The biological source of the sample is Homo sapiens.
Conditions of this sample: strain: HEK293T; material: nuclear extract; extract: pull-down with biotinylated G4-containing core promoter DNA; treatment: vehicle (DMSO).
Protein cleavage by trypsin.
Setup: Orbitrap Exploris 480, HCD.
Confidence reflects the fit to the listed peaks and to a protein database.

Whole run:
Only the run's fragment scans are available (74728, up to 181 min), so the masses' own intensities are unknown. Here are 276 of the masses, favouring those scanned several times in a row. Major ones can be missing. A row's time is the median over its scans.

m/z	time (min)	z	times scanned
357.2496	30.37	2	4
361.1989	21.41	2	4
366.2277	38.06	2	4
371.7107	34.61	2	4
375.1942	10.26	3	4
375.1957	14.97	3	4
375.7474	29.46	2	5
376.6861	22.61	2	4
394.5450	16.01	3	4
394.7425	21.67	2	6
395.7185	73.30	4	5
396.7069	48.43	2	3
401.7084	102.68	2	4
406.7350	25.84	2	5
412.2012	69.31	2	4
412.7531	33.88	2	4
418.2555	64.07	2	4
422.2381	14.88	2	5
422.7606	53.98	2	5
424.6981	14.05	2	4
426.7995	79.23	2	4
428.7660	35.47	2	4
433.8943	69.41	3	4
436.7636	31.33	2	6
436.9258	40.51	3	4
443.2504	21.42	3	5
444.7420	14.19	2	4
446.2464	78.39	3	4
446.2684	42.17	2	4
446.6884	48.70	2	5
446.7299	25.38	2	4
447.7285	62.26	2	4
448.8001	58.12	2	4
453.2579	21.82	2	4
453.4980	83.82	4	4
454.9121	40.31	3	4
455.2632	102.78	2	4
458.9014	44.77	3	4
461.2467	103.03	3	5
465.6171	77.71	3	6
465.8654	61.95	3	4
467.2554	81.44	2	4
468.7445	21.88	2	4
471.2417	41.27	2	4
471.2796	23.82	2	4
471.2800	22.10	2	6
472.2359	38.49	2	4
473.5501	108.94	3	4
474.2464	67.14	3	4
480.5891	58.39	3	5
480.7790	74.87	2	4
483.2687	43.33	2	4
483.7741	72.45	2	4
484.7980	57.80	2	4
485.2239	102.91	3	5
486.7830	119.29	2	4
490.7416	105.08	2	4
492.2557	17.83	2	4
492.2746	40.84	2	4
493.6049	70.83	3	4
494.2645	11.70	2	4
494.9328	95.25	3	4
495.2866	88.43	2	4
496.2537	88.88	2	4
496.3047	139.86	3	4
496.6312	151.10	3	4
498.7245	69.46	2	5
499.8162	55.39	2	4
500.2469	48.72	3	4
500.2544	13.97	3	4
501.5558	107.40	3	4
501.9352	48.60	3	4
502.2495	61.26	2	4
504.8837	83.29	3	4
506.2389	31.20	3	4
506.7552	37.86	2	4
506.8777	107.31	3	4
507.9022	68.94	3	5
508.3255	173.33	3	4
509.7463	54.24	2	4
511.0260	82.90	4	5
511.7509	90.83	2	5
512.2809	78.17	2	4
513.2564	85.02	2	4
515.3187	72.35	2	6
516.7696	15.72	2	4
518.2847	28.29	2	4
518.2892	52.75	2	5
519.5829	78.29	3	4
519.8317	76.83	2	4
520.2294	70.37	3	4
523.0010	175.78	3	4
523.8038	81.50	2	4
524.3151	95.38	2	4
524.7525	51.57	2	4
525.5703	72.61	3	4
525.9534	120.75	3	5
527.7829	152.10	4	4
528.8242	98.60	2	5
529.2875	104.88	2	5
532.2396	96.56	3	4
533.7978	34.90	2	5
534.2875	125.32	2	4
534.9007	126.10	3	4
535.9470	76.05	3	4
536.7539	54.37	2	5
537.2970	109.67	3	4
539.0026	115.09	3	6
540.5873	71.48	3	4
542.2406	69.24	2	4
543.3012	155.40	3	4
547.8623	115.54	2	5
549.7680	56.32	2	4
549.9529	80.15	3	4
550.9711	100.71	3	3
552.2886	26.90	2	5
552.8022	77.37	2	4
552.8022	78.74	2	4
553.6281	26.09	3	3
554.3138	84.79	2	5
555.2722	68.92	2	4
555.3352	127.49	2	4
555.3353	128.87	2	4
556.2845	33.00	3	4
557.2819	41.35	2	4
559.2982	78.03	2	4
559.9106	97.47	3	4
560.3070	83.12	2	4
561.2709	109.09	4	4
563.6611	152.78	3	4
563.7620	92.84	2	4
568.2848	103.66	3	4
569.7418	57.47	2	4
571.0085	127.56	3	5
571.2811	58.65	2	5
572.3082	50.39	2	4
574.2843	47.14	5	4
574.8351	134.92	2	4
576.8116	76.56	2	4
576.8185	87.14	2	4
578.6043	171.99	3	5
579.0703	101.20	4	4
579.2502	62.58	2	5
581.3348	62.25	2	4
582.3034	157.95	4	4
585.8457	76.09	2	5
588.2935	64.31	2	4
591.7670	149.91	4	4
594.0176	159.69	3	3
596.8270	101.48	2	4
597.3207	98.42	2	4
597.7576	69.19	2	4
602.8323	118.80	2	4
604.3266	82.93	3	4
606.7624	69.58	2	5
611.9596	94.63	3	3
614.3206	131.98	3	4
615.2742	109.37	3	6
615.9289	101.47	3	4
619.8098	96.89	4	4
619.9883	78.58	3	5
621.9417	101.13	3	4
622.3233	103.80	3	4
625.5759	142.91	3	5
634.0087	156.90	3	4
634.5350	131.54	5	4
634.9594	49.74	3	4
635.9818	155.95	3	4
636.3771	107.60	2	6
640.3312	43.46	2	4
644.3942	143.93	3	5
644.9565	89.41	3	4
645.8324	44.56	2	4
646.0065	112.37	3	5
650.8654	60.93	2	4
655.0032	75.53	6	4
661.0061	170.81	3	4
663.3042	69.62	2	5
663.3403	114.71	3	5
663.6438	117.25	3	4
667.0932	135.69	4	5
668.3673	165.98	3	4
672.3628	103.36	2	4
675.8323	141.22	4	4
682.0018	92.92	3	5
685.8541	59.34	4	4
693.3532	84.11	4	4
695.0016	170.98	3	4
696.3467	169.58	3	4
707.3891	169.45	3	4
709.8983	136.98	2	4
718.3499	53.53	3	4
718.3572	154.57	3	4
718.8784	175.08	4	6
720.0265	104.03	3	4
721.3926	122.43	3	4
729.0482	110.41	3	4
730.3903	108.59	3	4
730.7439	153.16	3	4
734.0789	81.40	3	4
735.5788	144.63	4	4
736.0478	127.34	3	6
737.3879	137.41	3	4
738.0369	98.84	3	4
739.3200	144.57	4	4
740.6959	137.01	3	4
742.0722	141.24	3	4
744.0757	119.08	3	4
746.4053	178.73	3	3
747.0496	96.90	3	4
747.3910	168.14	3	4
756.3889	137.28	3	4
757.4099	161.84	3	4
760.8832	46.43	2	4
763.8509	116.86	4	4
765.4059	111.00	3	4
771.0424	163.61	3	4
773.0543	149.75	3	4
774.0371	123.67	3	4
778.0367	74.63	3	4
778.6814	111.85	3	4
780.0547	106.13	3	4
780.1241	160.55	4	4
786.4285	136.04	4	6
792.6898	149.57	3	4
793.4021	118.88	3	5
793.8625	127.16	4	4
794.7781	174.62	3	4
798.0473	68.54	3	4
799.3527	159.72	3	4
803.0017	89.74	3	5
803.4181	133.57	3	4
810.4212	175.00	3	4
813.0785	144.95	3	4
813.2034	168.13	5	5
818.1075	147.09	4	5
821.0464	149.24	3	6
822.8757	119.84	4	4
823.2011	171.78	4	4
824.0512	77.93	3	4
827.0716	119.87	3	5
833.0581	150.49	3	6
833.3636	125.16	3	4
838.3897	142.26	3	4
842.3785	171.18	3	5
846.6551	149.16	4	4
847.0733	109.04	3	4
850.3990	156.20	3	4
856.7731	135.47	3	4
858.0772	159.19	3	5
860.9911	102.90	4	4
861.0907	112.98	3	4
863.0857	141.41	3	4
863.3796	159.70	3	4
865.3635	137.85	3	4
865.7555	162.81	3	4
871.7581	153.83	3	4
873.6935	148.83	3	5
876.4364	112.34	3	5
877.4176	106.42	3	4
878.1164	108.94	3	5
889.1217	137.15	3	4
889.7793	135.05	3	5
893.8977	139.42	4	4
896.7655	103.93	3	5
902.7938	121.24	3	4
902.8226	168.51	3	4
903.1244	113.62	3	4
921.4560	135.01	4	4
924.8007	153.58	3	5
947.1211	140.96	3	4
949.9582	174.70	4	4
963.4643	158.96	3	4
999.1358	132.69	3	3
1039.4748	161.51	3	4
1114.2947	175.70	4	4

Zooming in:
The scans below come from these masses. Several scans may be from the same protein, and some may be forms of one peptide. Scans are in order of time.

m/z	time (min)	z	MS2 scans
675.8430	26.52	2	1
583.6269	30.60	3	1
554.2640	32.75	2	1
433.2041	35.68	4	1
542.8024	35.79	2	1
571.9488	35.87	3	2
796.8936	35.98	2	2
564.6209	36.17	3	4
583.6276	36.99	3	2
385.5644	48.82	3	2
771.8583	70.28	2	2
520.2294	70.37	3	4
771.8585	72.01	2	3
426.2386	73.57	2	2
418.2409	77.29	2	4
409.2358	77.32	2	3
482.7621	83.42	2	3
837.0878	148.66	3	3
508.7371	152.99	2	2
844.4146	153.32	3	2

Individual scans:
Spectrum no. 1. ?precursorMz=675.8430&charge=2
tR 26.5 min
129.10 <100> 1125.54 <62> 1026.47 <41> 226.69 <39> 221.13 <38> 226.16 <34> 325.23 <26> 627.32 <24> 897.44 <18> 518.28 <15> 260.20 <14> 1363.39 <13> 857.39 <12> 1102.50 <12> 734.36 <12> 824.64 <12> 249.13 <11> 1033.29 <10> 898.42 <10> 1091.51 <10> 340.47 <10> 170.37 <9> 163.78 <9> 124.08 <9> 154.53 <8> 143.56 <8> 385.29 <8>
Ions assigned:
y2	260.20
y4	518.28
y6	734.36
y7	897.44
y8	1026.47
y9	1125.54
y10 2+	627.32
b2	226.16
b3	325.23
b9	1091.51
y1-H2O	129.10
Candidate: PKVEYSEEELK - high

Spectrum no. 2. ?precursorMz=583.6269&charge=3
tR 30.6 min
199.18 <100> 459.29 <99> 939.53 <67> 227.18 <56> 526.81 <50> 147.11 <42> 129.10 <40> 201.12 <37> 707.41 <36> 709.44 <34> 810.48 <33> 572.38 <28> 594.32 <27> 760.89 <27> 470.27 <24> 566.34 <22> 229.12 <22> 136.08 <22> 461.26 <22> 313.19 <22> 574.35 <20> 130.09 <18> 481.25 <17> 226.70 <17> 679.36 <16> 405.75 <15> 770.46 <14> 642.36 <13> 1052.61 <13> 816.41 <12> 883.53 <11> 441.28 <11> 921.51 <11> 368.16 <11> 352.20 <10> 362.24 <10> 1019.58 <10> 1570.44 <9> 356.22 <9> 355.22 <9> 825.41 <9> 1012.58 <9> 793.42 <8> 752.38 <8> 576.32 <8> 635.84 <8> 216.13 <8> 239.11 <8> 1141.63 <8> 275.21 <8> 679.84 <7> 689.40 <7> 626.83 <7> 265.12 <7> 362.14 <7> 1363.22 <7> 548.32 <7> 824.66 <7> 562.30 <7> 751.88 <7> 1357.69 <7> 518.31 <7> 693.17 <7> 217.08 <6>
Ions assigned:
y1	147.11
y5	642.36
y6	770.46
y7	883.53
y8	1012.58
y9	1141.63
y10 2+	635.84
y11	1357.69
y11 2+	679.36
y12 2+	760.89
y13 2+	825.41
b2	229.12
y1-H2O	129.10
y1-NH3	130.09
y2-H2O	216.13
y9-H2O 2+	562.30
y10-H2O 2+	626.83
y12-H2O 2+	751.88
y12-NH3 2+	752.38
y13-H2O 2+	816.41
a2	201.12
Y immonium	136.08
Candidate: VEYSEEELKTH(+57.02)ISK - medium

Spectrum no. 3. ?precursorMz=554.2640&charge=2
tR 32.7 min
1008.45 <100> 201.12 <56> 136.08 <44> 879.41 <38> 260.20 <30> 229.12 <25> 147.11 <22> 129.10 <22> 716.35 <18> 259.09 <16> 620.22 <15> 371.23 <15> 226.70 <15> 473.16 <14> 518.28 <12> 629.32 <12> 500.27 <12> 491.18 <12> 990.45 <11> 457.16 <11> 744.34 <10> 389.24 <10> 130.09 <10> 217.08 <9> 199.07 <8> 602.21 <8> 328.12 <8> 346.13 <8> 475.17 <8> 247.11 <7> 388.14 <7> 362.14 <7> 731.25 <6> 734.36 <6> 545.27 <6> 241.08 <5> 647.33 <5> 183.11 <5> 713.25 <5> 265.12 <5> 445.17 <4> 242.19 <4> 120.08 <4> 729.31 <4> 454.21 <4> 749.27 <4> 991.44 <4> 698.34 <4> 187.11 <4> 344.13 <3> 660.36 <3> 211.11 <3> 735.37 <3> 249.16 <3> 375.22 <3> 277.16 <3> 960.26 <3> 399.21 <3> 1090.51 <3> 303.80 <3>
Ions assigned: no assignments
Candidate: no confident match

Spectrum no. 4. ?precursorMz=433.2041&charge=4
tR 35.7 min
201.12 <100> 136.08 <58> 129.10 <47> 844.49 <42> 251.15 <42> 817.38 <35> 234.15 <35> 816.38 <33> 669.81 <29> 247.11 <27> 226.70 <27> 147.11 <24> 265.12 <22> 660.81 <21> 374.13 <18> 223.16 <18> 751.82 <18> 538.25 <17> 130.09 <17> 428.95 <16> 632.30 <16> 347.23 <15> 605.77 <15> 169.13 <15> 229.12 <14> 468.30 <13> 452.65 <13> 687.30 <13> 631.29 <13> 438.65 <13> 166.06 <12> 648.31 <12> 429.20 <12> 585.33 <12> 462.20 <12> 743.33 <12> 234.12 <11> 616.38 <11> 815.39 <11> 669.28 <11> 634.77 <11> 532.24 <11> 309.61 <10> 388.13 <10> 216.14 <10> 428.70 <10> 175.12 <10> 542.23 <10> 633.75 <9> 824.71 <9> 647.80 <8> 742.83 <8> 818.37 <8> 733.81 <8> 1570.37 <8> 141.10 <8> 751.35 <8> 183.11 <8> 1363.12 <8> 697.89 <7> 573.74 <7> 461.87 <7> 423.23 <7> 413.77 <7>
Ions assigned:
y1	147.11
y2	234.15
y3	347.23
y5	585.33
y7 2+	413.77
y11 2+	669.81
y12 2+	751.35
b2	229.12
b11 3+	461.87
y1-H2O	129.10
y1-NH3	130.09
y2-H2O	216.14
y11-H2O 2+	660.81
y12-NH3 2+	742.83
a2	201.12
p-H2O 4+	428.70
p-NH3 4+	428.95
Y immonium	136.08
p-NH3 4+ isotope	429.20
b11 3+ isotope	462.20
y12-NH3 2+ isotope	743.33
Candidate: VEYSEEELKTHISK and a calcium ion in place of two protons (+37.947 Da), position not fixed by the fragments - fairly high

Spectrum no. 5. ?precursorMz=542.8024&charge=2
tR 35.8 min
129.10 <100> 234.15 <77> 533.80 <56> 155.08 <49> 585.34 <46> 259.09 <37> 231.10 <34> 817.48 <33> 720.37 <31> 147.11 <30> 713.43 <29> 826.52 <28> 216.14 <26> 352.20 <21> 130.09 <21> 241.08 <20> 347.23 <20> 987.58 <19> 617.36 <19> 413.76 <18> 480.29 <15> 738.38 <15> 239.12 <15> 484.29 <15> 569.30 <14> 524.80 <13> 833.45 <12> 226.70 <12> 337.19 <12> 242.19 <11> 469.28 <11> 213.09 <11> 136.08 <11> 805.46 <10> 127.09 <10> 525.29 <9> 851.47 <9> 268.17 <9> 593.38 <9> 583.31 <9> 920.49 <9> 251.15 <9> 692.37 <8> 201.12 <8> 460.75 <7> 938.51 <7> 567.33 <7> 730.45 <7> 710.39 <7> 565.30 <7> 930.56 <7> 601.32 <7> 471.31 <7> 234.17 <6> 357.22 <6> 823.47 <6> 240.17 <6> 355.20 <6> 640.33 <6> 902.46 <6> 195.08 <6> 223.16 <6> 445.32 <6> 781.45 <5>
Relative to scan 4, this peptide measures about 645.20 Da lighter. Recurring here: that scan's y1, y2, y3, y5 and y7 2+.
Ions assigned:
y1	147.11
y2	234.15
y3	347.23
y4	484.29
y5	585.34
y6	713.43
y6 2+	357.22
y7	826.52
y7 2+	413.76
b2	259.09
b5	601.32
b6	738.38
b7	851.47
b8	938.51
y1-H2O	129.10
y1-NH3	130.09
y2-H2O	216.14
y5-H2O	567.33
y8-H2O 2+	469.28
b2-H2O	241.08
b5-H2O	583.31
b6-H2O	720.37
b7-H2O	833.45
b8-H2O	920.49
b8-H2O 2+	460.75
a2	231.10
a7	823.47
p-H2O 2+	533.80
int IS	201.12
int HI-CO	223.16
int TH	239.12
int LK	242.19
int HI	251.15
int THI	352.20
int LKTH	480.29
Candidate: EELKTHISK - high

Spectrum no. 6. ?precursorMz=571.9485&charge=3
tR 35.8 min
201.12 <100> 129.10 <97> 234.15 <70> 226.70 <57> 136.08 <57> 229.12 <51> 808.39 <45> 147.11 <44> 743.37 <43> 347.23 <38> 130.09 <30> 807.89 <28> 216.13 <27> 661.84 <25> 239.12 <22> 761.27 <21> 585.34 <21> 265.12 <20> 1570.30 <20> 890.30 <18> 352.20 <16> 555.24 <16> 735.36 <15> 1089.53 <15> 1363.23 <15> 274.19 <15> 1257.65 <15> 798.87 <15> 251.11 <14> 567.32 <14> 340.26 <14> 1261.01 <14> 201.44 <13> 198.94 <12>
Relative to scan 4, this peptide measures about 15.96 Da lighter. Shared peaks include scan 4's b2, y1, y2, y3 and y5. Shifted by that mass, divided by the ion's charge: that scan's y11 2+ to 661.84, y12 2+ to 743.37.
Ions assigned:
y1	147.11
y2	234.15
y3	347.23
y5	585.34
y11 2+	661.84
y12 2+	743.37
y13 2+	807.89
b2	229.12
y1-H2O	129.10
y1-NH3	130.09
y2-H2O	216.13
y5-H2O	567.32
y13-H2O 2+	798.87
a2	201.12
int TH	239.12
int THI	352.20
Y immonium	136.08
y13 2+ isotope	808.39
Candidate: VEYSEEELKTHISK and a sodium ion in place of a proton (+21.982 Da), position not fixed by the fragments - fairly high

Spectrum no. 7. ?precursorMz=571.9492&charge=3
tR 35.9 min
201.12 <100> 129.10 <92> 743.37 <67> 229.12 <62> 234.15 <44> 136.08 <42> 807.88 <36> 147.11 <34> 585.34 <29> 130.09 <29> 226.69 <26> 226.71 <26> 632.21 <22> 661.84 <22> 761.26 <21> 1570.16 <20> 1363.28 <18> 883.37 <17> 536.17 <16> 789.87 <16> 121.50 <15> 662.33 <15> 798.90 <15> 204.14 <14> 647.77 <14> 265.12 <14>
Ions assigned:
y1	147.11
y2	234.15
y5	585.34
y11 2+	661.84
y12 2+	743.37
y13 2+	807.88
b2	229.12
y1-H2O	129.10
y1-NH3	130.09
a2	201.12
Y immonium	136.08
Candidate: VEYSEEELKTHISK with a sodium ion in place of a proton (+21.982 Da); the site is not settled - low

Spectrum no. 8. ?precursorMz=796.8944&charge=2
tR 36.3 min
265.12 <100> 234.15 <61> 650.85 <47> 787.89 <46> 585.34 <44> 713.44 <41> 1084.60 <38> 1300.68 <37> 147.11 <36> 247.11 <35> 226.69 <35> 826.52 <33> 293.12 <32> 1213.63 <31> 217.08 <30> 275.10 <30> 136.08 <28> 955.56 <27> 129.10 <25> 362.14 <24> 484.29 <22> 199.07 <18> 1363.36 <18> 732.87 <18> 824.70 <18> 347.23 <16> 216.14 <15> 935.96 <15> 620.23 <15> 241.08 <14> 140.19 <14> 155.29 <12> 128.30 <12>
Compared with scan 5, this peptide measures about 508.18 Da heavier. Recurring here: that scan's y1, y2, y3, y4, y5, y6 and y7.
Ions assigned:
y1	147.11
y2	234.15
y3	347.23
y4	484.29
y5	585.34
y6	713.44
y7	826.52
y8	955.56
y9	1084.60
y10	1213.63
y11	1300.68
y11 2+	650.85
b2	293.12
y1-H2O	129.10
y2-H2O	216.14
b2-H2O	275.10
b3-H2O	362.14
b5-H2O	620.23
a2	265.12
p-H2O 2+	787.89
int SE-H2O	199.07
int SE	217.08
Y immonium	136.08
Candidate: EYSEEELKTHISK - high

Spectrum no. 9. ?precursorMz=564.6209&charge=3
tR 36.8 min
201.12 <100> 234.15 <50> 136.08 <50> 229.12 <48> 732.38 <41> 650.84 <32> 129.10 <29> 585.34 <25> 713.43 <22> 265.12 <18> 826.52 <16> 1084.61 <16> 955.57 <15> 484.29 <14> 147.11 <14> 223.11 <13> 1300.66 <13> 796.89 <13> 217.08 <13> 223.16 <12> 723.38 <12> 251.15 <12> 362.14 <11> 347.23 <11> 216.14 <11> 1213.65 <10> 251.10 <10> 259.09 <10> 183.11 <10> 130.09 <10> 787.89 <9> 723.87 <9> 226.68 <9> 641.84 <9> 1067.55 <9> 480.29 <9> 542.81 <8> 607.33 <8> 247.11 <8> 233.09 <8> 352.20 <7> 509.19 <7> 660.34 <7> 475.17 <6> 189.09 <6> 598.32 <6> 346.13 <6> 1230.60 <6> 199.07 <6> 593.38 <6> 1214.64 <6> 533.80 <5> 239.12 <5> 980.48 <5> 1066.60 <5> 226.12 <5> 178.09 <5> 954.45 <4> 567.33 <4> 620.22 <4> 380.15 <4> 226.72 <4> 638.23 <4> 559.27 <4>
Against scan 6, the neutral mass is about 21.98 Da lighter. The peaks in common include scan 6's b2, y1, y2, y3 and y5. Shifted by that mass, divided by the ion's charge: that scan's y11 2+ to 650.84, y12 2+ to 732.38, y13 2+ to 796.89.
Ions assigned:
y1	147.11
y2	234.15
y3	347.23
y4	484.29
y5	585.34
y6	713.43
y7	826.52
y8	955.57
y9	1084.61
y9 2+	542.81
y10	1213.65
y10 2+	607.33
y11	1300.66
y11 2+	650.84
y12 2+	732.38
y13 2+	796.89
b2	229.12
y1-H2O	129.10
y1-NH3	130.09
y2-H2O	216.14
y5-H2O	567.33
y9-H2O	1066.60
y9-H2O 2+	533.80
y10-H2O 2+	598.32
y11-H2O 2+	641.84
y12-H2O 2+	723.38
y12-NH3 2+	723.87
y13-H2O 2+	787.89
a2	201.12
int SE-CO	189.09
int SE-H2O	199.07
int SE	217.08
int YS-CO	223.11
int HI-CO	223.16
int YS-H2O	233.09
int TH	239.12
int YS	251.10
int HI	251.15
int EE	259.09
int SEE	346.13
int THI	352.20
int EYS-H2O	362.14
int EYS	380.15
int SEEE	475.17
int LKTH	480.29
int EYSE	509.19
Y immonium	136.08
Candidate: VEYSEEELKTHISK - high

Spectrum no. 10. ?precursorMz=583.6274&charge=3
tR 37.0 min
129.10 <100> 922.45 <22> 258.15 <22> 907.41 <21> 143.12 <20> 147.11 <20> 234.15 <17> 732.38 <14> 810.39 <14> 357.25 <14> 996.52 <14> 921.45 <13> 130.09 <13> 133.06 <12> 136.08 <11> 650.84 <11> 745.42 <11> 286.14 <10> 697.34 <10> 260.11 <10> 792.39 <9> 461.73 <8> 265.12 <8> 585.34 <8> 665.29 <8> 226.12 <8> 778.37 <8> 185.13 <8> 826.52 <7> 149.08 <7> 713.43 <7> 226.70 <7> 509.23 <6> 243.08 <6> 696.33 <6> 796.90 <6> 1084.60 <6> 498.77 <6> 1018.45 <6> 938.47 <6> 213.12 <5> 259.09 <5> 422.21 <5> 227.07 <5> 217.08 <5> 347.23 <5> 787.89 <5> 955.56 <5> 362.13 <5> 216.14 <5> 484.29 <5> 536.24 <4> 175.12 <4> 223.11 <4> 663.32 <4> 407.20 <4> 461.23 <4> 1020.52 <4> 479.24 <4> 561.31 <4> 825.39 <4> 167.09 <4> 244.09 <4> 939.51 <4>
Compared with scan 9, the neutral mass is about 57.02 Da heavier. Recurring here: scan 9's y5, y6, y7, y8, y9, y11 2+, y12 2+ and y13 2+. Shifted by that mass: scan 9's b2 to 286.14.
Ions assigned:
y1	147.11
y2	234.15
y3	347.23
y4	484.29
y5	585.34
y6	713.43
y7	826.52
y8	955.56
y9	1084.60
y11 2+	650.84
y12 2+	732.38
y13 2+	796.90
b2	286.14
b4	536.24
b5	665.29
y1-NH3	130.09
y2-H2O	216.14
y13-H2O 2+	787.89
b8-H2O	1018.45
a1	129.10
a2	258.15
int SE	217.08
int EE	259.09
Y immonium	136.08
Candidate: (+57.02)-VEYSEEELKTHISK - fairly high

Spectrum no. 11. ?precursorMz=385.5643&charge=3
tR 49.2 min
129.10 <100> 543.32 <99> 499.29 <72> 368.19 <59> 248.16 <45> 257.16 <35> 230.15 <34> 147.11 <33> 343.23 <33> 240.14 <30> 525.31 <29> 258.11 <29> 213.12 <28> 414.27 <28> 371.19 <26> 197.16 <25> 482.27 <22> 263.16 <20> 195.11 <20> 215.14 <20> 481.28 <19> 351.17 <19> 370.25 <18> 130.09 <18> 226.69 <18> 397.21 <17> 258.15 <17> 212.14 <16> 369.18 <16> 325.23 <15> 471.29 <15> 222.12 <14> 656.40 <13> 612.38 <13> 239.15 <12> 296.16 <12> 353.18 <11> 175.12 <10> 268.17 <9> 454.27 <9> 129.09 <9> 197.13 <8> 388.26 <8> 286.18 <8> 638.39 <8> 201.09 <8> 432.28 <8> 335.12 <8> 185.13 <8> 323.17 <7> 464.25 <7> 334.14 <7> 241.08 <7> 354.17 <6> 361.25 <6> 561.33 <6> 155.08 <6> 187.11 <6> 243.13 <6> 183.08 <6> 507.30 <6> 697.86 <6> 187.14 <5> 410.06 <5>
Ions assigned:
y1	147.11
y2	248.16
y3	361.25
y4	432.28
y5	543.32
y6	656.40
b2	257.16
b4	499.29
b5	612.38
b8 2+	454.27
y1-H2O	129.10
y1-NH3	130.09
y2-H2O	230.15
y3-H2O	343.23
y4-H2O	414.27
y5-H2O	525.31
y5-H2O 2+	263.16
y6-H2O	638.39
b2-H2O	239.15
b2-NH3	240.14
b3-H2O	368.19
b3-NH3	369.18
b4-H2O	481.28
b4-NH3	482.27
a4	471.29
int E(-18.01)A-CO	155.08
int E(-18.01)A	183.08
int AL	185.13
int LT-CO	187.14
int LT-H2O	197.13
int LT	215.14
int EL	243.13
int QE	258.11
int ALT-H2O	268.17
int ALT	286.18
int LE(-18.01)A	296.16
int QEL-H2O	353.18
int QEL	371.19
int E(-18.01)ALT	397.21
Candidate: KQELLE(-18.01)ALTK - medium; or KQELLEALT(-18.01)K - very low
Too few site-determining ions to place the modification firmly.

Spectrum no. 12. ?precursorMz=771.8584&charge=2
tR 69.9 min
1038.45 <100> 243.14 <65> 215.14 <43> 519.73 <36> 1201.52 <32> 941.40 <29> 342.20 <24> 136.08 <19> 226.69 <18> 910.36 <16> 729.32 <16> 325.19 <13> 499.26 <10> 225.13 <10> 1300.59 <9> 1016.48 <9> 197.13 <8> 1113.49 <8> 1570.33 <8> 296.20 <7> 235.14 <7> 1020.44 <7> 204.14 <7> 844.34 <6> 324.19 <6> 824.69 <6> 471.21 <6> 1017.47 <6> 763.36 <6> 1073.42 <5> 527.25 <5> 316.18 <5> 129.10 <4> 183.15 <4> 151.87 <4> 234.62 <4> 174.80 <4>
Ions assigned:
y2	204.14
y6	729.32
y7	844.34
y8	941.40
y9	1038.45
y9 2+	519.73
y10	1201.52
y11	1300.59
b2	243.14
b3	342.20
y1-H2O	129.10
y9-H2O	1020.44
b2-H2O	225.13
b3-H2O	324.19
a2	215.14
Y immonium	136.08
Candidate: ELVYPPDYNPEGK, carrying a sodium ion in place of a proton (+21.982 Da) at an undetermined site - fairly high

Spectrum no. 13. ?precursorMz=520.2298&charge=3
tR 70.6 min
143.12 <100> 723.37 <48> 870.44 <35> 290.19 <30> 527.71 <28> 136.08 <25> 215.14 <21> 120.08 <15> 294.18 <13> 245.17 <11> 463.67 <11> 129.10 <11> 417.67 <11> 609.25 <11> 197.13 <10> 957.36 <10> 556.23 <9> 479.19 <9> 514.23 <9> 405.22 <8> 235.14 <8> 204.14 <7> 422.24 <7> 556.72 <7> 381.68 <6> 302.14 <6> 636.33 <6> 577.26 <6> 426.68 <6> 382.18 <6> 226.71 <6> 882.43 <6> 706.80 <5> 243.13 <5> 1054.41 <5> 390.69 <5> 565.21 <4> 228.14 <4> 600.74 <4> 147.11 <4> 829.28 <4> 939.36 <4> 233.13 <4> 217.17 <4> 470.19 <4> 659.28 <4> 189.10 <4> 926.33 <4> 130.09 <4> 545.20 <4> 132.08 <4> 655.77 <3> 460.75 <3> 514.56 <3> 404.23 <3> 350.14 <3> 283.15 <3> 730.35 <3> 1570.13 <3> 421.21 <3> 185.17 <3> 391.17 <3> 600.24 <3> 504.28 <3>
Compared with scan 12, the neutral mass is about 15.97 Da heavier. Shared peaks include scan 12's b2 and y2. Moved by the same mass, divided by the ion's charge: that scan's y8 to 957.36, y9 to 1054.41, y9 2+ to 527.71.
Ions assigned:
y1	147.11
y2	204.14
y8	957.36
y8 2+	479.19
y9	1054.41
y9 2+	527.71
y10 2+	609.25
b2	243.13
y1-H2O	129.10
y1-NH3	130.09
y8-H2O	939.36
y8-H2O 2+	470.19
y10-H2O 2+	600.24
y10-NH3 2+	600.74
y12-NH3 2+	706.80
a2	215.14
p-H2O 3+	514.23
p-NH3 3+	514.56
Y immonium	136.08
Candidate: ELVYPPDYNPEGK and a calcium ion in place of two protons (+37.947 Da), position not fixed by the fragments - fairly high

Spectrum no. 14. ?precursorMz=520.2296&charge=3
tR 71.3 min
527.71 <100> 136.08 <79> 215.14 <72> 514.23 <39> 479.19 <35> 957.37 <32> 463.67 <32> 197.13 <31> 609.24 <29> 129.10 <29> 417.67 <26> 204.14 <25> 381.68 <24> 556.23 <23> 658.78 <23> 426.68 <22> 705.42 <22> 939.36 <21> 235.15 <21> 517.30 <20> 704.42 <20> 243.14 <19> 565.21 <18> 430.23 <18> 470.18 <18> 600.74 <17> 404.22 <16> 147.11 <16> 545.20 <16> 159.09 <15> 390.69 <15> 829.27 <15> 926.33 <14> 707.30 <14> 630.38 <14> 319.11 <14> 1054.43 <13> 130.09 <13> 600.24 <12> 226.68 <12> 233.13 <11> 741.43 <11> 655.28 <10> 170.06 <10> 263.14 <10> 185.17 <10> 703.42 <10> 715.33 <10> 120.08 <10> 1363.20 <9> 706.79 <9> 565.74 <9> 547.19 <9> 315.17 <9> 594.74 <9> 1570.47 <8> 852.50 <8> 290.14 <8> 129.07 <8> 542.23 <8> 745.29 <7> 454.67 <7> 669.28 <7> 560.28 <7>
The same precursor as scan 13. The peaks in common include scan 13's b2, y1, y2, y8, y8 2+, y9, y9 2+ and y10 2+.
Ions assigned:
y1	147.11
y2	204.14
y4	430.23
y8	957.37
y8 2+	479.19
y9	1054.43
y9 2+	527.71
y10 2+	609.24
y11 2+	658.78
y12 2+	715.33
b2	243.14
y1-H2O	129.10
y1-NH3	130.09
y3-H2O	315.17
y8-H2O	939.36
y8-H2O 2+	470.18
y10-H2O 2+	600.24
a2	215.14
p-H2O 3+	514.23
int VY-CO	235.15
int VY	263.14
Y immonium	136.08
y10-H2O 2+ isotope	600.74
Candidate: ELVYPPDYNPEGK + a calcium ion in place of two protons (+37.947 Da) (site open) - fairly high

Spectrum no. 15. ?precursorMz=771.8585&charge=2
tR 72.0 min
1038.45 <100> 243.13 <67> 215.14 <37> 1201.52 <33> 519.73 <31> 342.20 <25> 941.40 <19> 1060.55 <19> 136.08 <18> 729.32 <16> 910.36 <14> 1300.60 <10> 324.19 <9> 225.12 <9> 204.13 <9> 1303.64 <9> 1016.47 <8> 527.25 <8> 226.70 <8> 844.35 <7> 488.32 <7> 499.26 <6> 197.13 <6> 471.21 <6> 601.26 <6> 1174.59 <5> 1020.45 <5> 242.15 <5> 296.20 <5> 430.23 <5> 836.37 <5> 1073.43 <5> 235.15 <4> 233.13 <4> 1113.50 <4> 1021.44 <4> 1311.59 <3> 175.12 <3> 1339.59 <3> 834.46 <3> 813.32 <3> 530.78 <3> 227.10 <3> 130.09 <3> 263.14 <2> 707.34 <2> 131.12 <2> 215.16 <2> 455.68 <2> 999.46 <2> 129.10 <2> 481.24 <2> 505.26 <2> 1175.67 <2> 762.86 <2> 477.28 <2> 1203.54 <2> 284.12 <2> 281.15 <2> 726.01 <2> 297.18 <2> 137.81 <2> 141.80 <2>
The same precursor as scan 12, but 2 min later. A modification may sit on another residue here, which would move the fragments between the two sites. The peaks in common include scan 12's b3, y2, y7, y8, y9, y9 2+, y10 and y11.
Ions assigned:
y2	204.13
y4	430.23
y6	707.34
y7	844.35
y8	941.40
y8 2+	471.21
y9	1038.45
y9 2+	519.73
y10	1201.52
y10 2+	601.26
y11	1300.60
b2	243.13
b3	342.20
b4	505.26
b8	999.46
b9	1113.50
b11	1339.59
y1-H2O	129.10
y1-NH3	130.09
y5-NH3	527.25
y9-H2O	1020.45
y9-NH3	1021.44
b2-H2O	225.12
b3-H2O	324.19
a2	215.14
a4	477.28
a11	1311.59
p-H2O 2+	762.86
int PE	227.10
int VY-CO	235.15
int VY	263.14
int PEG	284.12
Y immonium	136.08
Candidate: ELVYPPDYNPEGK, carrying a sodium ion in place of a proton (+21.982 Da) at an undetermined site - fairly high

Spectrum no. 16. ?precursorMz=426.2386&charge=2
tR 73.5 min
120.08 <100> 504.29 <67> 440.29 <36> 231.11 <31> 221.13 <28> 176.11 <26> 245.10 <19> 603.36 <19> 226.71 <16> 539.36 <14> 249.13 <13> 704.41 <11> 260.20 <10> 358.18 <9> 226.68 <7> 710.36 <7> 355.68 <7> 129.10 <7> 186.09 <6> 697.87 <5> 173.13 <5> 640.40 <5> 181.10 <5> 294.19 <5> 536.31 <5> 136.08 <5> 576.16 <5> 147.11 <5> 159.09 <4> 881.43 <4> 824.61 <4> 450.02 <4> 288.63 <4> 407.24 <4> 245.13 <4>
Ions assigned:
y1	147.11
y2	260.20
y3	407.24
y4	504.29
y5	603.36
y6	704.41
b2	249.13
y1-H2O	129.10
y4-CH4SO	440.29
y5-CH4SO	539.36
b2-H2O	231.11
a2	221.13
int PM(+15.99)	245.10
int PM(+15.99)L	358.18
F immonium	120.08
Candidate: FTVPM(+15.99)LK - high

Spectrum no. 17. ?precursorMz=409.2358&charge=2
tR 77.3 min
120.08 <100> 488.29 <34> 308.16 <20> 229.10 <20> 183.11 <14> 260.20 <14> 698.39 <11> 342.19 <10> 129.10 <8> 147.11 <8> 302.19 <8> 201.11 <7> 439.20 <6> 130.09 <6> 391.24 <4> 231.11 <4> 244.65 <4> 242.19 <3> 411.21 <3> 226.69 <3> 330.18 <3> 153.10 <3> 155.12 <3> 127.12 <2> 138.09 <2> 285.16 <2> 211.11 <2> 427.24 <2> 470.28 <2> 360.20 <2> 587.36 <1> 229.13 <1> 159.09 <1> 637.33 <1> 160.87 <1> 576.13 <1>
Ions assigned:
y1	147.11
y2	260.20
y3	391.24
y4	488.29
y4 2+	244.65
y5	587.36
b2	231.11
b3	330.18
b4	427.24
y1-H2O	129.10
y1-NH3	130.09
y2-H2O	242.19
y4-H2O	470.28
a3	302.19
int T(-18.01)V-CO	155.12
int T(-18.01)V	183.11
int PM-CO	201.11
int PM	229.10
int PML	342.19
int T(-18.01)VPM	411.21
F immonium	120.08
Candidate: FT(-18.01)VPMLK - fairly high

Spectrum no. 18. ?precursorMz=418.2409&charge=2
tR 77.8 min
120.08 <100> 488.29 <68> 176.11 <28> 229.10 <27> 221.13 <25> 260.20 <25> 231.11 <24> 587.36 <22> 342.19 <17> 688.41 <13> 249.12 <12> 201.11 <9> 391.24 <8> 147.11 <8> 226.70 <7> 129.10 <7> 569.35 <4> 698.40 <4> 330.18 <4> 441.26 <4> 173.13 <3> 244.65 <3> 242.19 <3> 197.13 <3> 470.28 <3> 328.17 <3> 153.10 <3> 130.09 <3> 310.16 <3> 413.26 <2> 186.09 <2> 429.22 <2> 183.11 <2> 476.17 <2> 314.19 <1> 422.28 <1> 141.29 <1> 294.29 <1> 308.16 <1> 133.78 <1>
Compared with scan 16, this peptide measures about 16.00 Da lighter. The peaks in common include that scan's b2, y1 and y2. Moved by the same mass: that scan's y3 to 391.24, y4 to 488.29, y5 to 587.36, y6 to 688.41.
Ions assigned:
y1	147.11
y2	260.20
y3	391.24
y4	488.29
y4 2+	244.65
y5	587.36
y6	688.41
b2	249.12
y1-H2O	129.10
y1-NH3	130.09
y2-H2O	242.19
y4-H2O	470.28
b2-H2O	231.11
b3-H2O	330.18
a2	221.13
int VP	197.13
int PM-CO	201.11
int PM	229.10
int VPM	328.17
int PML	342.19
int VPML	441.26
F immonium	120.08
Candidate: FTVPMLK - high

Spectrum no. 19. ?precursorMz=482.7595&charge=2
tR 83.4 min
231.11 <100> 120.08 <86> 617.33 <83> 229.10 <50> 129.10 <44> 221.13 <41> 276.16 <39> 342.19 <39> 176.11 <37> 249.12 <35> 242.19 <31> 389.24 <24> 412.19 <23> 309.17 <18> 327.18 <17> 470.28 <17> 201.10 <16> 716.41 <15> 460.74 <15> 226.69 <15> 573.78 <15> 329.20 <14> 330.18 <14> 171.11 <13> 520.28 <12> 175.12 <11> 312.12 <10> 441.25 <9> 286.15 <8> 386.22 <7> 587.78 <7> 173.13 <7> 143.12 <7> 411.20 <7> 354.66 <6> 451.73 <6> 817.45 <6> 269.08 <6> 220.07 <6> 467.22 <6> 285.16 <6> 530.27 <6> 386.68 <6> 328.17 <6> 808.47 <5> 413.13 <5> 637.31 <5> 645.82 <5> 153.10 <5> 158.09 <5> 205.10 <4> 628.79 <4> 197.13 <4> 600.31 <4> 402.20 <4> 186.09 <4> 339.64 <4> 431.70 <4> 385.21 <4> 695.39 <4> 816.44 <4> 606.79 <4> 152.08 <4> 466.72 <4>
Compared with scan 18, this peptide measures about 129.04 Da heavier. Recurring here: that scan's b2. Moved by the same mass, divided by the ion's charge: that scan's y1 to 276.16 (y2 here), y2 to 389.24 (y3 here), y3 to 520.28 (y4 here), y4 to 617.33 (y5 here), y4 2+ to 309.17 (y5 2+ here).
Ions assigned:
y2	276.16
y3	389.24
y4	520.28
y5	617.33
y5 2+	309.17
y6	716.41
y7	817.45
b2	249.12
y5-NH3	600.31
b2-H2O	231.11
b3-H2O	330.18
a2	221.13
int VP	197.13
int PM-CO	201.10
int PM	229.10
int LK	242.19
int PML	342.19
int PMLK	470.28
F immonium	120.08
Candidate: FTVPMLKE - fairly high

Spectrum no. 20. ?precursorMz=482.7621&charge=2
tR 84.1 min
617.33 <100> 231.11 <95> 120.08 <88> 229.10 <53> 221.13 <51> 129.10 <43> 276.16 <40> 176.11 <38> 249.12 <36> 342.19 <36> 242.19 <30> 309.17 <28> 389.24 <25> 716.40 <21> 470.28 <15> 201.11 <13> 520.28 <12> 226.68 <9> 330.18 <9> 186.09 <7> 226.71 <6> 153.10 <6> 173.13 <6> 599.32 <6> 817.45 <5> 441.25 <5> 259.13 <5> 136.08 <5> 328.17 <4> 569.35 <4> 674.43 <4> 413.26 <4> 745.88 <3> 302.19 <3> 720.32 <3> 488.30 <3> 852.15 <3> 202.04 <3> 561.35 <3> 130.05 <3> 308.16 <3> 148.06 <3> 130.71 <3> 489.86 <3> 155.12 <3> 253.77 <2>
The same precursor as scan 19. The peaks in common include that scan's b2, y2, y3, y4, y5, y5 2+ and y6.
Ions assigned:
y1	148.06
y2	276.16
y3	389.24
y4	520.28
y5	617.33
y5 2+	309.17
y6	716.40
b2	249.12
y1-H2O	130.05
y2-NH3	259.13
y5-H2O	599.32
b2-H2O	231.11
b3-H2O	330.18
a2	221.13
int PM-CO	201.11
int PM	229.10
int LK	242.19
int VPM	328.17
int PML	342.19
int VPML	441.25
int PMLK	470.28
F immonium	120.08
Candidate: FTVPMLKE - high

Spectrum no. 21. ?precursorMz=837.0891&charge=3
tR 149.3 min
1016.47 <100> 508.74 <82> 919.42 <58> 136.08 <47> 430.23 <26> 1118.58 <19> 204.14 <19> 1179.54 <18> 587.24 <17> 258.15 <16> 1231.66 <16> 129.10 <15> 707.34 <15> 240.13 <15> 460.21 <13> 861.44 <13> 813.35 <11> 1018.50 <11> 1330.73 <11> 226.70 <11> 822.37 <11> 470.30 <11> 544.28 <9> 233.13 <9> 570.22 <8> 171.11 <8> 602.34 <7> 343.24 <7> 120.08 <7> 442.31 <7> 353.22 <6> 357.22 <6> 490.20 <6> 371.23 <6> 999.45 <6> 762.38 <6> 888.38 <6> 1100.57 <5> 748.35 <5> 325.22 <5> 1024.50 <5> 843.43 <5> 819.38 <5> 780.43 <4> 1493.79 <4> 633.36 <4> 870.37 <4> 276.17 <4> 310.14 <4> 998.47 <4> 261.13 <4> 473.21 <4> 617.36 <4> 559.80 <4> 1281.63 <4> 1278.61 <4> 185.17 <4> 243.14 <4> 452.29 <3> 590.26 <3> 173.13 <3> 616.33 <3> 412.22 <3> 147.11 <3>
Relative to scan 14, this peptide measures about 950.58 Da heavier. Shared peaks include scan 14's y1, y2 and y4.
Ions assigned:
y1	147.11
y2	204.14
y4	430.23
y5	544.28
y6	707.34
y7	822.37
y8	919.42
y8 2+	460.21
y9	1016.47
y9 2+	508.74
y10	1179.54
y11	1278.61
b2	171.11
b3	258.15
b4	371.23
b5	470.30
b8	861.44
b10	1118.58
b10 2+	559.80
b11	1231.66
b11 2+	616.33
b12	1330.73
b13	1493.79
y1-H2O	129.10
y4-H2O	412.22
y9-NH3	999.45
b3-H2O	240.13
b4-H2O	353.22
b5-H2O	452.29
b8-H2O	843.43
b10-H2O	1100.57
a4	343.24
a5	442.31
int YP-CO	233.13
int EL	243.14
int YP	261.13
int FK	276.17
int PPD	310.14
int GSLV	357.22
int YPPD	473.21
int PDYN	490.20
int PPDYN	587.24
F immonium	120.08
Y immonium	136.08
Candidate: LGSLVDEFKELVYPPDYNPEGK - high

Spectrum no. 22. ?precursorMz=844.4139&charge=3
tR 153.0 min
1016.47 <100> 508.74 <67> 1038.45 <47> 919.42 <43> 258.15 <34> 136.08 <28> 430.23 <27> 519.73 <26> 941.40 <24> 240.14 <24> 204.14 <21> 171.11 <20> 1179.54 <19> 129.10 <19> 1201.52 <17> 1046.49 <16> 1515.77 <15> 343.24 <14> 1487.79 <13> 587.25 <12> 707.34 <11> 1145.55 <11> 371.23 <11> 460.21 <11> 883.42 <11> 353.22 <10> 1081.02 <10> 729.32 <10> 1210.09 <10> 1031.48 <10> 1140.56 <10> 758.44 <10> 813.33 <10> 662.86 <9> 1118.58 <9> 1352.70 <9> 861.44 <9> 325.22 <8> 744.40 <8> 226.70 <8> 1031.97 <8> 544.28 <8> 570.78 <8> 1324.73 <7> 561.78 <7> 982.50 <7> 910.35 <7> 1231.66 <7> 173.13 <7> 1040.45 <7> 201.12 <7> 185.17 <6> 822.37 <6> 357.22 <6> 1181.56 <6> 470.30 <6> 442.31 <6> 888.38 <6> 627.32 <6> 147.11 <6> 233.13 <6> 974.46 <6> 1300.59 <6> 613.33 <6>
Against scan 21, the neutral mass is about 21.97 Da heavier. The peaks in common include scan 21's y5, y6, y7, y8, y8 2+, y9, y9 2+ and y10. Moved by the same mass, divided by the ion's charge: that scan's b10 to 1140.56, b10 2+ to 570.78, b11 2+ to 627.32, b12 to 1352.70, b13 to 1515.77.
Ions assigned:
y1	147.11
y2	204.14
y4	430.23
y5	544.28
y6	707.34
y7	822.37
y8	919.42
y8 2+	460.21
y9	1016.47
y9 2+	508.74
y10	1179.54
y17 2+	1031.48
y18 2+	1081.02
b2	171.11
b3	258.15
b4	371.23
b5	470.30
b8	861.44
b10	1140.56
b10 2+	570.78
b11 2+	627.32
b12	1352.70
b13	1515.77
y1-H2O	129.10
b3-H2O	240.14
b4-H2O	353.22
b10-H2O 2+	561.78
a4	343.24
a5	442.31
a12	1324.73
a13	1487.79
int SL-CO	173.13
int SL	201.12
int PPDYN	587.25
Y immonium	136.08
Candidate: LGSLVDEFKELVYPPDYNPEGK plus a sodium ion in place of a proton (+21.982 Da), site not determined - fairly high

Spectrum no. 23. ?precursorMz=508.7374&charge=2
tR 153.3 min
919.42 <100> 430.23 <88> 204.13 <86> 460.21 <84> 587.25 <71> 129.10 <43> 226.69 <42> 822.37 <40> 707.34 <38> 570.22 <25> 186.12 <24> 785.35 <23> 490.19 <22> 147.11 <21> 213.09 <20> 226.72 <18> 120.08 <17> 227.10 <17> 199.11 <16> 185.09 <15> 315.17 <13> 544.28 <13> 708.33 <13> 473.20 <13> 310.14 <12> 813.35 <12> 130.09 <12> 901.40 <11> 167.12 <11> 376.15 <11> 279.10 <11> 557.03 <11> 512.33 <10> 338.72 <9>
Compared with scan 21, the neutral mass is about 1492.79 Da lighter. The peaks in common include that scan's y1, y2, y4, y5, y6, y7, y8 and y8 2+.
Ions assigned:
y1	147.11
y2	204.13
y4	430.23
y5	544.28
y6	707.34
y7	822.37
y8	919.42
y8 2+	460.21
b3	310.14
b4	473.20
b5	587.25
b7	813.35
y1-H2O	129.10
y1-NH3	130.09
y2-H2O	186.12
y3-H2O	315.17
y8-H2O	901.40
b5-NH3	570.22
a2	167.12
a7	785.35
int PD-CO	185.09
int PE-CO	199.11
int PD	213.09
int PE	227.10
int PDY	376.15
int PDYN	490.19
Candidate: PPDYNPEGK - high

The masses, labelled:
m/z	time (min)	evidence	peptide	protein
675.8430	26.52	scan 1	PKVEYSEEELK	XRCC6
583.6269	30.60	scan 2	VEYSEEELKTH(+57.02)ISK (uncertain)	XRCC6, if the peptide is right
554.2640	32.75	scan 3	unassigned	-
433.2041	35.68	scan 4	VEYSEEELKTHISK with a calcium ion in place of two protons (+37.947 Da) (unlocalised)	XRCC6
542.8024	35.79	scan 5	EELKTHISK	XRCC6
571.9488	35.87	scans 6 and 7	VEYSEEELKTHISK plus a sodium ion in place of a proton (+21.982 Da), site not determined	XRCC6
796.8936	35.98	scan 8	EYSEEELKTHISK	XRCC6
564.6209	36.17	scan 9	VEYSEEELKTHISK	XRCC6
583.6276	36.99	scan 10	(+57.02)-VEYSEEELKTHISK	XRCC6
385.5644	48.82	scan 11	KQELLE(-18.01)ALTK (site uncertain)	XRCC6
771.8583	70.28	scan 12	ELVYPPDYNPEGK + a sodium ion in place of a proton (+21.982 Da) (site open)	XRCC6
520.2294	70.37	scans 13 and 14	ELVYPPDYNPEGK, carrying a calcium ion in place of two protons (+37.947 Da) at an undetermined site	XRCC6
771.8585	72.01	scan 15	ELVYPPDYNPEGK + a sodium ion in place of a proton (+21.982 Da) (site open)	XRCC6
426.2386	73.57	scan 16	FTVPM(+15.99)LK	XRCC6
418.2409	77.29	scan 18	FTVPMLK	XRCC6
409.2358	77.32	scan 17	FT(-18.01)VPMLK	XRCC6
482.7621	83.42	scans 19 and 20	FTVPMLKE	XRCC6
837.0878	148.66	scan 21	LGSLVDEFKELVYPPDYNPEGK	XRCC6
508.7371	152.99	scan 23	PPDYNPEGK	XRCC6
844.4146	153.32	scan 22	LGSLVDEFKELVYPPDYNPEGK and a sodium ion in place of a proton (+21.982 Da), position not fixed by the fragments	XRCC6

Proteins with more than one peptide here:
- Scans 1, 4, 5, 6, 8, 9, 10, 11, 12, 13, 14, 15, 16, 17, 18, 19, 20, 21, 22 and 23: 10 peptides of X-ray repair cross-complementing protein 6 (XRCC6, P12956). These scans cover residues 518-539, 555-570, 576-583 and 596-605 of its 609 residues. Scans 2 and 7 may belong here too.